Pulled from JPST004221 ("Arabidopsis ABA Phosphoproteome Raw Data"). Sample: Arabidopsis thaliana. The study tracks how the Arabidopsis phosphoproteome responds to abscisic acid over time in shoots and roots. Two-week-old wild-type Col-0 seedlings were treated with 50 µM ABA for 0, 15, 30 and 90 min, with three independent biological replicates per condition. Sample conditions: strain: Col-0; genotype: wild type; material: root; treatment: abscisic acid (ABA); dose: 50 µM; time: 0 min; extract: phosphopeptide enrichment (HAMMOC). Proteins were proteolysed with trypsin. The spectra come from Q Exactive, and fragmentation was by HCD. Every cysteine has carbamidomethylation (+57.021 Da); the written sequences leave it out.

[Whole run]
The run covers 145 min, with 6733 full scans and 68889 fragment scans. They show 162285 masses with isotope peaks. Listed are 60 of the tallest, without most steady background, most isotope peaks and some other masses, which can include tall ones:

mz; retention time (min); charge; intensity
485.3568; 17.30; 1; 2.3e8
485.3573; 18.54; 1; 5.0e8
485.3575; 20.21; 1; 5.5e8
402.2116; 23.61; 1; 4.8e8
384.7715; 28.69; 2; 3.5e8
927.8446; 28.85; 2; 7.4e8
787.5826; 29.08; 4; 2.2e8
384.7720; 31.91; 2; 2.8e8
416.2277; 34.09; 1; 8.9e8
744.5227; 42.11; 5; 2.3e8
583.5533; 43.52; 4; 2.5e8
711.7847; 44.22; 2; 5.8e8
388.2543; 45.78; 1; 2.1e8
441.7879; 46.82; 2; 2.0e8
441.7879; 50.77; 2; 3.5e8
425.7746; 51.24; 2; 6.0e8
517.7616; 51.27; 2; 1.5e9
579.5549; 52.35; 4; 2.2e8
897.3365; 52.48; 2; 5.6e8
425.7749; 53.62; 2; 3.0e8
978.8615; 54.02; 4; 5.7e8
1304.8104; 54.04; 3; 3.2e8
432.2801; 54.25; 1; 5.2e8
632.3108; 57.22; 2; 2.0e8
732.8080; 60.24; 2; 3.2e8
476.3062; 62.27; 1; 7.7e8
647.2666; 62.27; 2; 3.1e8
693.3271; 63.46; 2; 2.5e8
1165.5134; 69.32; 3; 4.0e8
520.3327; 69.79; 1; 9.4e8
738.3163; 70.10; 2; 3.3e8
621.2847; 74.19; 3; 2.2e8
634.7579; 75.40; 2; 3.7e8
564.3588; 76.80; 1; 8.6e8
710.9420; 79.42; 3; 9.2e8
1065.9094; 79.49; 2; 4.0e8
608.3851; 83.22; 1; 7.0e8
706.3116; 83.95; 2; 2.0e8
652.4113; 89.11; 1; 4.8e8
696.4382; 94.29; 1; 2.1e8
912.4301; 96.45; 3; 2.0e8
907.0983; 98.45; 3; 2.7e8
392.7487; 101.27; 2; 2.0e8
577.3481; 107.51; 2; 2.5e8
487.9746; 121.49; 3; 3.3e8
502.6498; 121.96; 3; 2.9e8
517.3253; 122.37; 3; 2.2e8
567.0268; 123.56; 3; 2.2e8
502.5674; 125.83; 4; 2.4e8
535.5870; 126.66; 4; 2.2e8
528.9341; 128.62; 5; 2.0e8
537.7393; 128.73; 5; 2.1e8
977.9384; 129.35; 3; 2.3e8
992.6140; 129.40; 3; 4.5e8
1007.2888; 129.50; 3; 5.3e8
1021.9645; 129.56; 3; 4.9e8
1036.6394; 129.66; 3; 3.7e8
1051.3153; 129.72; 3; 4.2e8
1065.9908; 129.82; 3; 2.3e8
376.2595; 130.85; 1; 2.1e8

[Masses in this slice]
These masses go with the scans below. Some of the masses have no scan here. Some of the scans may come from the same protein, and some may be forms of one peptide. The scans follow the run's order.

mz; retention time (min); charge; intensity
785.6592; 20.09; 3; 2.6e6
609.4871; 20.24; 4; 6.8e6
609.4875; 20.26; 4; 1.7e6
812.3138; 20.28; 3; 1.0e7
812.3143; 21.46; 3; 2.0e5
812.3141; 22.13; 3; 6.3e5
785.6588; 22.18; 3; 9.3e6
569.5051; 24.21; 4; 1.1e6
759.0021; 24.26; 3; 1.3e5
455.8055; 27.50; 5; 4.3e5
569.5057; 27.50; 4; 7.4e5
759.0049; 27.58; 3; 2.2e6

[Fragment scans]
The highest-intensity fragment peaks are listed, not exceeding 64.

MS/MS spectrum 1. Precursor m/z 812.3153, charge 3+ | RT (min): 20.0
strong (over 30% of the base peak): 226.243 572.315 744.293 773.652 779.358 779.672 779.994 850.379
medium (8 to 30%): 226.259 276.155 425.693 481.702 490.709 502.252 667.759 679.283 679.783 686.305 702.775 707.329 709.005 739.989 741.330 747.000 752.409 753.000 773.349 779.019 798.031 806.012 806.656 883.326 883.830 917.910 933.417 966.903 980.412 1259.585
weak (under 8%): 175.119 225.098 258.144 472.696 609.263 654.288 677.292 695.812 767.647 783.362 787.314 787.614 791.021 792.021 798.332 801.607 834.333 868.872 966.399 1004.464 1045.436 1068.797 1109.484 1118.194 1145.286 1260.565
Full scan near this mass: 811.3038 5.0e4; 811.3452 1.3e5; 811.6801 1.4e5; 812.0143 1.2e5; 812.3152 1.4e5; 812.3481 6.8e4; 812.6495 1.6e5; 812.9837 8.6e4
What each peak is: y1 at 175.119, y6 at 572.315, y8 at 850.379, y8^2 at 425.693, y13^2 at 679.283, b2 at 225.098, b13^2 at 702.775, y8-98 at 752.409, y9-98 at 933.417, y10-98 at 1004.464, y13-98 at 1259.585, b9-98 at 980.412, b9-98^2 at 490.709, b14-98^2 at 744.293, b16-98^2 at 883.326, y13^2 isotope at 679.783, b16-98^2 isotope at 883.830
Leading candidate: HSHHHS[Phospho]SSTPSAAT[Phospho]PT[Phospho]PTAGAR
Confidence: doubtful, 25%
Other possibilities: HSHHHSSST[Phospho]PSAAT[Phospho]PT[Phospho]PTAGAR (doubtful, 25%); HSHHHSS[Phospho]STPSAAT[Phospho]PT[Phospho]PTAGAR (doubtful, 15%); HSHHHSSS[Phospho]TPSAAT[Phospho]PT[Phospho]PTAGAR (doubtful, 15%); another sequence or form (doubtful, 20%)

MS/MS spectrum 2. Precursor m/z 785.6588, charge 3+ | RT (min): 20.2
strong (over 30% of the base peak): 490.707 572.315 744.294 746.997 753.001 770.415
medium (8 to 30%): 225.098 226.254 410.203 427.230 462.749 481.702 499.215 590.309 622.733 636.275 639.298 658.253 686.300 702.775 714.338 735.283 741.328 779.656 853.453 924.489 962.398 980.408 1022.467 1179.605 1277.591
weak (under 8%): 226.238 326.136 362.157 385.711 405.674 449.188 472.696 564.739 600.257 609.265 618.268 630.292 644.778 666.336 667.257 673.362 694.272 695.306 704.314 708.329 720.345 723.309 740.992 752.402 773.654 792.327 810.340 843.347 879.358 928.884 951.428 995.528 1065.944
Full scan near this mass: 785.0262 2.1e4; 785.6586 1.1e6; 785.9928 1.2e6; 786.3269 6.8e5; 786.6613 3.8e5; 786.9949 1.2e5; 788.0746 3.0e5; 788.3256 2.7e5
What each peak is: y6 at 572.315, y7 at 673.362, y8 at 770.415, y8^2 at 385.711, y9 at 951.428, y10 at 1022.467, y13 at 1277.591, y13^2 at 639.298, y18^2 at 928.884, y20^2 at 1065.944, b2 at 225.098, b3 at 362.157, b4 at 499.215, b5 at 636.275, b6 at 723.309, b7 at 810.340, b7^2 at 405.674, b8^2 at 449.188, b12^2 at 667.257, b13^2 at 702.775, y8-18 at 752.402, y9-98 at 853.453, y9-98^2 at 427.230, y10-98 at 924.489, y10-98^2 at 462.749, y11-98 at 995.528, y13-98 at 1179.605, y13-98^2 at 590.309, y13-18^2 at 630.292, b5-18 at 618.268, b7-18 at 792.327, b8-18 at 879.358, b9-98 at 980.408, b9-98^2 at 490.707, b11-18^2 at 622.733, b12-18^2 at 658.253, b14-98^2 at 744.294, b16-98^2 at 843.347, p-98^3 at 753.001, p-18^3 at 779.656
Leading candidate: HSHHHSSST[Phospho]PSAAT[Phospho]PTPTAGAR
Confidence: leaning, 75%
Other possibilities: HSHHHSSS[Phospho]TPSAAT[Phospho]PTPTAGAR (doubtful, 20%)

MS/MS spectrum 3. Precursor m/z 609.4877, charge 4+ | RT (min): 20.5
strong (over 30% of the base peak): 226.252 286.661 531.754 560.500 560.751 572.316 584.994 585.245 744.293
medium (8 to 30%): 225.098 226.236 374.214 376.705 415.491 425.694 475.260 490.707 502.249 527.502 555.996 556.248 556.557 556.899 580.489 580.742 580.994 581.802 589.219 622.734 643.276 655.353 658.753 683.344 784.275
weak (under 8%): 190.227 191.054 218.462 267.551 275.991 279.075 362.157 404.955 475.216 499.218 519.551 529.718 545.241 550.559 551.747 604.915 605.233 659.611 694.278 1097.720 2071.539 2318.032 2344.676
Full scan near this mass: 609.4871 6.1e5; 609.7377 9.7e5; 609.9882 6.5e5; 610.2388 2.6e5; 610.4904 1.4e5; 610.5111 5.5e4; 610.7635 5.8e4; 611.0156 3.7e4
What each peak is: y4 at 374.214, y5 at 475.260, y6 at 572.316, y6^2 at 286.661, y8^2 at 425.694, b2 at 225.098, b3 at 362.157, b4 at 499.218, y7-98 at 655.353, y8-98^2 at 376.705, b9-98^2 at 490.707, b11-98^2 at 622.734, b14-98^2 at 744.293, b14-18^2 at 784.275, p-98^4 at 584.994, p-17^4 at 605.233, p-98^4 isotope at 585.245
Leading candidate: HSHHHS[Phospho]SSTPS[Phospho]AATPT[Phospho]PTAGAR
Confidence: doubtful, 15%
Other possibilities: HSHHHSSST[Phospho]PS[Phospho]AATPT[Phospho]PTAGAR (doubtful, 15%); HSHHHSS[Phospho]STPS[Phospho]AATPT[Phospho]PTAGAR (doubtful, 10%); HSHHHSSS[Phospho]TPS[Phospho]AATPT[Phospho]PTAGAR (doubtful, 10%); another sequence or form (tentative, 50%)

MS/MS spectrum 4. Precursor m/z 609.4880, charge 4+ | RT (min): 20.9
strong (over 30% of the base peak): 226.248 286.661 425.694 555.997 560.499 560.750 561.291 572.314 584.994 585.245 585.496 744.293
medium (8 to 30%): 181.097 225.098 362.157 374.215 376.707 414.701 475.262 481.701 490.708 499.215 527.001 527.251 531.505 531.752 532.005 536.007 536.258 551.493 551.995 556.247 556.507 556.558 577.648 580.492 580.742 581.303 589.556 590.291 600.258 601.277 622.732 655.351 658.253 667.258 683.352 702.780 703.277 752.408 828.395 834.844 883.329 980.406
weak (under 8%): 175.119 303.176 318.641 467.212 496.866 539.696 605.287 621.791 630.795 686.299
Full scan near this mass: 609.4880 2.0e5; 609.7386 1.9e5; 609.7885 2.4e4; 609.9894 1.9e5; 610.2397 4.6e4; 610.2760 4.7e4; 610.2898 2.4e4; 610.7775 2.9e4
What each peak is: y1 at 175.119, y3 at 303.176, y4 at 374.215, y5 at 475.262, y6 at 572.314, y6^2 at 286.661, y8^2 at 425.694, b2 at 225.098, b3 at 362.157, b4 at 499.215, b5^2 at 318.641, b9^2 at 539.696, b12^2 at 667.258, b13^2 at 702.780, y7-98 at 655.351, y8-98 at 752.408, y8-98^2 at 376.707, y9-98^2 at 467.212, b9-98 at 980.406, b9-98^2 at 490.708, b11-18^2 at 622.732, b12-18^2 at 658.253, b14-98^2 at 744.293, b16-98^2 at 883.329, p-98^4 at 584.994, p-98^4 isotope at 585.245, p-98^4 2nd isotope at 585.496, b13^2 isotope at 703.277
Leading candidate: HSHHHS[Phospho]SSTPSAAT[Phospho]PT[Phospho]PTAGAR
Confidence: doubtful, 20%
Other possibilities: HSHHHSS[Phospho]STPSAAT[Phospho]PT[Phospho]PTAGAR (doubtful, 15%); HSHHHS[Phospho]SSTPS[Phospho]AATPT[Phospho]PTAGAR (doubtful, 15%); HSHHHSSST[Phospho]PSAAT[Phospho]PT[Phospho]PTAGAR (doubtful, 10%); another sequence or form (tentative, 40%)

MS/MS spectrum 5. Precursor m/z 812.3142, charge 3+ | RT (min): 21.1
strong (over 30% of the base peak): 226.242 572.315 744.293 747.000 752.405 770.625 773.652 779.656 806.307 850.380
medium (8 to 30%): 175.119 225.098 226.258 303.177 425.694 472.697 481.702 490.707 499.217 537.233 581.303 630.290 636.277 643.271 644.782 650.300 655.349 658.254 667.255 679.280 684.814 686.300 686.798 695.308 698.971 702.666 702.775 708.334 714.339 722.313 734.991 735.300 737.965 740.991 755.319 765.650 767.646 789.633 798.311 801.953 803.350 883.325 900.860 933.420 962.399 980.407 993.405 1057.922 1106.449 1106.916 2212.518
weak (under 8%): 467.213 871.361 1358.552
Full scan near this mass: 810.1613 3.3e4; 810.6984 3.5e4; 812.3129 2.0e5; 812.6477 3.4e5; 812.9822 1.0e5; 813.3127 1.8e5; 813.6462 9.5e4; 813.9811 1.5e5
What each peak is: y1 at 175.119, y3 at 303.177, y6 at 572.315, y8 at 850.380, y8^2 at 425.694, y13^2 at 679.280, b2 at 225.098, b4 at 499.217, b5 at 636.277, b12^2 at 667.255, b13^2 at 702.775, y7-98 at 655.349, y8-98 at 752.405, y9-98 at 933.420, y9-98^2 at 467.213, y13-98^2 at 630.290, b9-98 at 980.407, b9-98^2 at 490.707, b12-18^2 at 658.254, b14-98^2 at 744.293, b16-98^2 at 883.325, p-98^3 at 779.656, p-18^3 at 806.307
Leading candidate: HSHHHS[Phospho]SSTPSAAT[Phospho]PT[Phospho]PTAGAR
Confidence: doubtful, 35%
Other possibilities: HSHHHSSST[Phospho]PSAAT[Phospho]PT[Phospho]PTAGAR (doubtful, 20%); HSHHHSS[Phospho]STPSAAT[Phospho]PT[Phospho]PTAGAR (doubtful, 20%); HSHHHSSS[Phospho]TPSAAT[Phospho]PT[Phospho]PTAGAR (doubtful, 20%)

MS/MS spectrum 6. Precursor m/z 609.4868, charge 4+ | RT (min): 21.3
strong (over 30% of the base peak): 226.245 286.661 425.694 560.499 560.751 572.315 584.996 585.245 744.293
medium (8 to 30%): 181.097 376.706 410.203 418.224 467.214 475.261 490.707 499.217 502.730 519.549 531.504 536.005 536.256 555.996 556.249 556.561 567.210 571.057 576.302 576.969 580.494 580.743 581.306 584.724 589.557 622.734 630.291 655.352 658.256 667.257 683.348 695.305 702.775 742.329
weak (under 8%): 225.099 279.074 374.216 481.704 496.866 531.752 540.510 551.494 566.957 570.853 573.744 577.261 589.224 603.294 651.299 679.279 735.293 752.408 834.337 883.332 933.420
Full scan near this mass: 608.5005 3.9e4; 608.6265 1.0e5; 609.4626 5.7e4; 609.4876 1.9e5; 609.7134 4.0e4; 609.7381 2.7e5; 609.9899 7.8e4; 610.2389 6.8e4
What each peak is: y4 at 374.216, y5 at 475.261, y6 at 572.315, y6^2 at 286.661, y8^2 at 425.694, y13^2 at 679.279, b2 at 225.099, b4 at 499.217, b12^2 at 667.257, b13^2 at 702.775, y7-98 at 655.352, y8-98 at 752.408, y8-98^2 at 376.706, y9-98 at 933.420, y9-98^2 at 467.214, y10-98^2 at 502.730, y13-98^2 at 630.291, b9-98^2 at 490.707, b11-18^2 at 622.734, b12-18^2 at 658.256, b14-98^2 at 744.293, b16-98^2 at 883.332, p-98^4 at 584.996, p-98^4 isotope at 585.245
Leading candidate: HSHHHS[Phospho]SSTPSAAT[Phospho]PT[Phospho]PTAGAR
Confidence: doubtful, 25%
Other possibilities: HSHHHSSST[Phospho]PSAAT[Phospho]PT[Phospho]PTAGAR (doubtful, 25%); HSHHHSS[Phospho]STPSAAT[Phospho]PT[Phospho]PTAGAR (doubtful, 20%); HSHHHSSS[Phospho]TPSAAT[Phospho]PT[Phospho]PTAGAR (doubtful, 15%); another sequence or form (doubtful, 15%)

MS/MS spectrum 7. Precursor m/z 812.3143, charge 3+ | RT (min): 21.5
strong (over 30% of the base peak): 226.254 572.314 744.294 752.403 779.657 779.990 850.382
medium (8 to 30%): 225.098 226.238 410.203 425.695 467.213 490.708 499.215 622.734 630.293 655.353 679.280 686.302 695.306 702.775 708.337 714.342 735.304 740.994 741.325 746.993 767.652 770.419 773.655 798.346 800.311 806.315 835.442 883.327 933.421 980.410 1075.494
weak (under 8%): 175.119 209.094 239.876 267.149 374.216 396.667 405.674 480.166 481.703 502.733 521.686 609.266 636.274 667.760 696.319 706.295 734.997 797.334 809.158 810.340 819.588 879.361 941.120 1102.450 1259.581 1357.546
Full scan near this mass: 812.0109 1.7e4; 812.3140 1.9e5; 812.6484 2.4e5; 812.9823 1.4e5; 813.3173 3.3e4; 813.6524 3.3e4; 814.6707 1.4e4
What each peak is: y1 at 175.119, y4 at 374.216, y6 at 572.314, y8 at 850.382, y8^2 at 425.695, y13 at 1357.546, y13^2 at 679.280, b2 at 225.098, b4 at 499.215, b5 at 636.274, b7 at 810.340, b7^2 at 405.674, b13^2 at 702.775, y7-98 at 655.353, y8-98 at 752.403, y9-98 at 933.421, y9-98^2 at 467.213, y10-98^2 at 502.733, y11-98 at 1075.494, y13-98 at 1259.581, y13-98^2 at 630.293, b7-18^2 at 396.667, b8-98 at 879.361, b8-18^2 at 480.166, b9-98 at 980.410, b9-98^2 at 490.708, b11-18^2 at 622.734, b14-98^2 at 744.294, b16-98^2 at 883.327, p-98^3 at 779.657, p-18^3 at 806.315, p-98^3 isotope at 779.990
Leading candidate: HSHHHSSS[Phospho]TPSAAT[Phospho]PT[Phospho]PTAGAR
Confidence: tentative, 40%
Other possibilities: HSHHHSSST[Phospho]PSAAT[Phospho]PT[Phospho]PTAGAR (doubtful, 35%); HSHHHS[Phospho]SSTPSAAT[Phospho]PT[Phospho]PTAGAR (doubtful, 15%); HSHHHSS[Phospho]STPSAAT[Phospho]PT[Phospho]PTAGAR (doubtful, 10%)

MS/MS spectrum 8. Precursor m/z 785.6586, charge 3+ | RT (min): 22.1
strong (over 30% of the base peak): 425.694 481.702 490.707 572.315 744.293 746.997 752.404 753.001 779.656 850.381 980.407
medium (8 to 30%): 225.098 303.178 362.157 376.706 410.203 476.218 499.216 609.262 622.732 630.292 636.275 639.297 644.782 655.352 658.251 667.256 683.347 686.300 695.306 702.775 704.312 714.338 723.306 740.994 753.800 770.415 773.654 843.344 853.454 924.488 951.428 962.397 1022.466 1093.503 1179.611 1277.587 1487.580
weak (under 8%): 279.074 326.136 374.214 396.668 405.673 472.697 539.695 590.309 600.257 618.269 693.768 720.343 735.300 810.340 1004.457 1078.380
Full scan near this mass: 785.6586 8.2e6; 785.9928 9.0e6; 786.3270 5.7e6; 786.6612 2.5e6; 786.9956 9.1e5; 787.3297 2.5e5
What each peak is: y3 at 303.178, y4 at 374.214, y6 at 572.315, y8 at 850.381, y8^2 at 425.694, y9 at 951.428, y9^2 at 476.218, y10 at 1022.466, y11 at 1093.503, y13 at 1277.587, y13^2 at 639.297, b2 at 225.098, b3 at 362.157, b4 at 499.216, b5 at 636.275, b6 at 723.306, b7 at 810.340, b7^2 at 405.673, b9 at 1078.380, b9^2 at 539.695, b12^2 at 667.256, b13^2 at 702.775, y7-98 at 655.352, y8-98 at 752.404, y8-98^2 at 376.706, y9-98 at 853.454, y10-98 at 924.488, y10-18 at 1004.457, y13-98 at 1179.611, y13-98^2 at 590.309, y13-18^2 at 630.292, b5-18 at 618.269, b7-18^2 at 396.668, b9-98 at 980.407, b9-98^2 at 490.707, b11-18^2 at 622.732, b12-18^2 at 658.251, b13-18^2 at 693.768, b14-18 at 1487.580, b14-98^2 at 704.312, b14-18^2 at 744.293, b16-98^2 at 843.344, p-98^3 at 753.001, p-18^3 at 779.656, int. PT[Phospho] at 279.074
Leading candidate: HSHHHSSS[Phospho]TPSAATPT[Phospho]PTAGAR
Confidence: tentative, 40%
Other possibilities: HSHHHSSST[Phospho]PSAATPT[Phospho]PTAGAR (doubtful, 30%); HSHHHSS[Phospho]STPSAATPT[Phospho]PTAGAR (doubtful, 25%)

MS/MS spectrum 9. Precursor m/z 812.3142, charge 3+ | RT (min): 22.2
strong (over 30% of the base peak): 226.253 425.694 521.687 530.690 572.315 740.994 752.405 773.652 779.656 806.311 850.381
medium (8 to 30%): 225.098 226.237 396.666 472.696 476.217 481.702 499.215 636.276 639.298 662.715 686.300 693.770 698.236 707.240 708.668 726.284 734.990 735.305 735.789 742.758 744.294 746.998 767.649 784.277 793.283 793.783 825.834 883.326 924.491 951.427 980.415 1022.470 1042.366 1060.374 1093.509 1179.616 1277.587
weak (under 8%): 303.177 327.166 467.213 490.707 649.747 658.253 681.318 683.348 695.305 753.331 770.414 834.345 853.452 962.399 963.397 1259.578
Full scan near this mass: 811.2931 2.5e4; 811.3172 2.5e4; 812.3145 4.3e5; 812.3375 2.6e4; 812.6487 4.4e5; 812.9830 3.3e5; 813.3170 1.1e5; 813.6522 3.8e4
What each peak is: y3 at 303.177, y6 at 572.315, y7 at 753.331, y8 at 850.381, y8^2 at 425.694, y9 at 951.427, y9^2 at 476.217, y10 at 1022.470, y11 at 1093.509, y13 at 1277.587, y13^2 at 639.298, b2 at 225.098, b4 at 499.215, b5 at 636.276, b12^2 at 707.240, b13^2 at 742.758, b14^2 at 793.283, y8-98 at 752.405, y9-98 at 853.452, y9-18^2 at 467.213, y10-98 at 924.491, y13-98 at 1179.616, y13-18 at 1259.578, b7-98^2 at 396.666, b9-98 at 1060.374, b9-98^2 at 530.690, b11-18^2 at 662.715, b12-98^2 at 658.253, b12-18^2 at 698.236, b13-98^2 at 693.770, b14-98^2 at 744.294, b14-18^2 at 784.277, b16-98^2 at 883.326, p-98^3 at 779.656, p-18^3 at 806.311, int. PSAA at 327.166, b14^2 isotope at 793.783
Leading candidate: HSHHHS[Phospho]SST[Phospho]PSAATPT[Phospho]PTAGAR
Confidence: doubtful, 25%
Other possibilities: HSHHHSS[Phospho]ST[Phospho]PSAATPT[Phospho]PTAGAR (doubtful, 20%); HSHHHS[Phospho]SS[Phospho]TPSAATPT[Phospho]PTAGAR (doubtful, 15%); HSHHHSS[Phospho]S[Phospho]TPSAATPT[Phospho]PTAGAR (doubtful, 15%); another sequence or form (doubtful, 25%)

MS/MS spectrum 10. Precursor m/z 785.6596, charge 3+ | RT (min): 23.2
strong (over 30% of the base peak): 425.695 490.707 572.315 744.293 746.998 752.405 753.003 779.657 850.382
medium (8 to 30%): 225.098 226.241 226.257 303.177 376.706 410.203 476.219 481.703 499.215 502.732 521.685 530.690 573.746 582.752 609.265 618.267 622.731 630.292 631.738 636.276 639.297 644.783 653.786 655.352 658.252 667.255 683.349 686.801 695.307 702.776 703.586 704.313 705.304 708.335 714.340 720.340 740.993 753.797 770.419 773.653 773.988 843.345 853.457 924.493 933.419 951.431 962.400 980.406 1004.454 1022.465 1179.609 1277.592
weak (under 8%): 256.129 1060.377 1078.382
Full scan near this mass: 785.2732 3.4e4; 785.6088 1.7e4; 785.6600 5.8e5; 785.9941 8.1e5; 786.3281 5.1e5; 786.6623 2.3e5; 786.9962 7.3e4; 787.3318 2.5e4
What each peak is: y3 at 303.177, y6 at 572.315, y8 at 850.382, y8^2 at 425.695, y9 at 951.431, y9^2 at 476.219, y10 at 1022.465, y13 at 1277.592, y13^2 at 639.297, b2 at 225.098, b4 at 499.215, b5 at 636.276, b9 at 1078.382, b11^2 at 631.738, b12^2 at 667.255, b13^2 at 702.776, y7-98 at 655.352, y8-98 at 752.405, y8-98^2 at 376.706, y9-98 at 853.457, y9-18 at 933.419, y10-98 at 924.493, y10-18 at 1004.454, y10-18^2 at 502.732, y13-98 at 1179.609, y13-18^2 at 630.292, b5-18 at 618.267, b9-98 at 980.406, b9-18 at 1060.377, b9-98^2 at 490.707, b9-18^2 at 530.690, b11-98^2 at 582.752, b11-18^2 at 622.731, b12-18^2 at 658.252, b13-98^2 at 653.786, b14-98^2 at 704.313, b14-18^2 at 744.293, b16-98^2 at 843.345, p-98^3 at 753.003, p-18^3 at 779.657, int. PSA at 256.129
Leading candidate: HSHHHS[Phospho]SSTPSAATPT[Phospho]PTAGAR
Confidence: tentative, 50%
Other possibilities: HSHHHSS[Phospho]STPSAATPT[Phospho]PTAGAR (tentative, 40%)

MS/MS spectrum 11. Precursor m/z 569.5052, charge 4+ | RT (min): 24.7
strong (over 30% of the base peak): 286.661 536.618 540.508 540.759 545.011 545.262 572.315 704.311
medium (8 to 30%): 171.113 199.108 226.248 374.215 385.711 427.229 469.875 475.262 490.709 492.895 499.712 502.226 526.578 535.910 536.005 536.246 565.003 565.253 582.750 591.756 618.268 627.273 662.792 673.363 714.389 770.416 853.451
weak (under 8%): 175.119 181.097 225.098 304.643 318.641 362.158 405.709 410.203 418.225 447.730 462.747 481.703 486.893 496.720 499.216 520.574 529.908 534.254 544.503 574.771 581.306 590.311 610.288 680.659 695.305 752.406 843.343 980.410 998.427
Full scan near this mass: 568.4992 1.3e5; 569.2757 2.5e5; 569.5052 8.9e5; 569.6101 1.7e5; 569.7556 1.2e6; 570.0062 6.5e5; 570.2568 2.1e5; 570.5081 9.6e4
What each peak is: y1 at 175.119, y4 at 374.215, y5 at 475.262, y6 at 572.315, y6^2 at 286.661, y7 at 673.363, y8 at 770.416, y8^2 at 385.711, b2 at 225.098, b3 at 362.158, b4 at 499.216, b5^2 at 318.641, b9 at 998.427, b9^2 at 499.712, b11^2 at 591.756, b12^2 at 627.273, b13^2 at 662.792, y8-18 at 752.406, y9-98 at 853.451, y9-98^2 at 427.229, y10-98^2 at 462.747, y13-98^2 at 590.311, b5-18 at 618.268, b9-18 at 980.410, b9-18^2 at 490.709, b11-18^2 at 582.750, b14-98^2 at 704.311, b16-18^2 at 843.343, p-98^4 at 545.011, p-18^4 at 565.003, p-17^4 at 565.253, int. TP-28 at 171.113, int. TP-18 at 181.097, int. TP at 199.108, p-98^4 isotope at 545.262
Leading candidate: HSHHHSSSTPSAAT[Phospho]PTPTAGAR
Confidence: confident, 99%

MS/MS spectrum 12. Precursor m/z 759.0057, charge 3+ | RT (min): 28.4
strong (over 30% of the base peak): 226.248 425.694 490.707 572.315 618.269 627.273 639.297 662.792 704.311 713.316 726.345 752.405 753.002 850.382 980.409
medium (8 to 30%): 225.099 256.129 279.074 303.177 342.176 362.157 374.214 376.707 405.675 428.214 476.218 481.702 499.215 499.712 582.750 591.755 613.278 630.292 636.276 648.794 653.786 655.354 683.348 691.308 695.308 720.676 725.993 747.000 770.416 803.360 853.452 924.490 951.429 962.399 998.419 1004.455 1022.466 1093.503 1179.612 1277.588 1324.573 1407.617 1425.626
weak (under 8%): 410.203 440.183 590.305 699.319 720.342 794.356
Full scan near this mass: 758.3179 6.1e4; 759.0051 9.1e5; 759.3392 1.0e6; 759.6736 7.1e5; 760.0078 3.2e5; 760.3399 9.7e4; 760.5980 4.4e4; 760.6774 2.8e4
The same neutral mass as scan 11, at another charge, but 4 min later. A modification may sit on another residue here, which would move the fragments between the two sites. The peaks in common include that scan's b4, b9, b9^2, b11^2, b12^2, b13^2, y4 and y6.
What each peak is: y3 at 303.177, y4 at 374.214, y6 at 572.315, y8 at 850.382, y8^2 at 425.694, y9 at 951.429, y9^2 at 476.218, y10 at 1022.466, y11 at 1093.503, y13 at 1277.588, y13^2 at 639.297, b2 at 225.099, b3 at 362.157, b4 at 499.215, b5 at 636.276, b7^2 at 405.675, b9 at 998.419, b9^2 at 499.712, b11^2 at 591.755, b12^2 at 627.273, b13 at 1324.573, b13^2 at 662.792, b14 at 1425.626, b14^2 at 713.316, y7-98 at 655.354, y8-98 at 752.405, y8-98^2 at 376.707, y9-98 at 853.452, y10-98 at 924.490, y10-18 at 1004.455, y13-98 at 1179.612, y13-98^2 at 590.305, y13-18^2 at 630.292, b5-18 at 618.269, b8-18^2 at 440.183, b9-18 at 980.409, b9-18^2 at 490.707, b11-18^2 at 582.750, b13-18^2 at 653.786, b14-18 at 1407.617, b14-18^2 at 704.311, b16-98^2 at 803.360, p-98^3 at 726.345, p-18^3 at 753.002, int. PSA at 256.129, int. PT[Phospho] at 279.074, int. PSAAT at 428.214
Leading candidate: HSHHHSSSTPSAATPT[Phospho]PTAGAR
Confidence: confident, 99%

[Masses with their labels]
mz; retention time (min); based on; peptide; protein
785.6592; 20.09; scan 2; HSHHHSSST[Phospho]PSAAT[Phospho]PTPTAGAR (site uncertain); PHOS34
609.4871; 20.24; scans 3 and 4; HSHHHS[Phospho]SSTPSAAT[Phospho]PT[Phospho]PTAGAR (only a guess); PHOS34, if the peptide is right
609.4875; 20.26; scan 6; HSHHHS[Phospho]SSTPSAAT[Phospho]PT[Phospho]PTAGAR (site uncertain); PHOS34
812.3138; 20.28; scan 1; HSHHHS[Phospho]SSTPSAAT[Phospho]PT[Phospho]PTAGAR (only a guess); PHOS34, if the peptide is right
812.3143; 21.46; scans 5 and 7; HSHHHSSS[Phospho]TPSAAT[Phospho]PT[Phospho]PTAGAR (site uncertain); PHOS34
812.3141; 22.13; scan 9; HSHHHS[Phospho]SST[Phospho]PSAATPT[Phospho]PTAGAR (site uncertain); PHOS34
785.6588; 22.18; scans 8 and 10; HSHHHS[Phospho]SSTPSAATPT[Phospho]PTAGAR (site uncertain); PHOS34
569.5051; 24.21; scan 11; HSHHHSSSTPSAAT[Phospho]PTPTAGAR; PHOS34
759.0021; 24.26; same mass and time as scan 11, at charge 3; HSHHHSSSTPSAAT[Phospho]PTPTAGAR; PHOS34
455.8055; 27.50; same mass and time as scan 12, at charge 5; HSHHHSSSTPSAATPT[Phospho]PTAGAR; PHOS34
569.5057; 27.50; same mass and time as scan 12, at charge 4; HSHHHSSSTPSAATPT[Phospho]PTAGAR; PHOS34
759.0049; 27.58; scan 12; HSHHHSSSTPSAATPT[Phospho]PTAGAR; PHOS34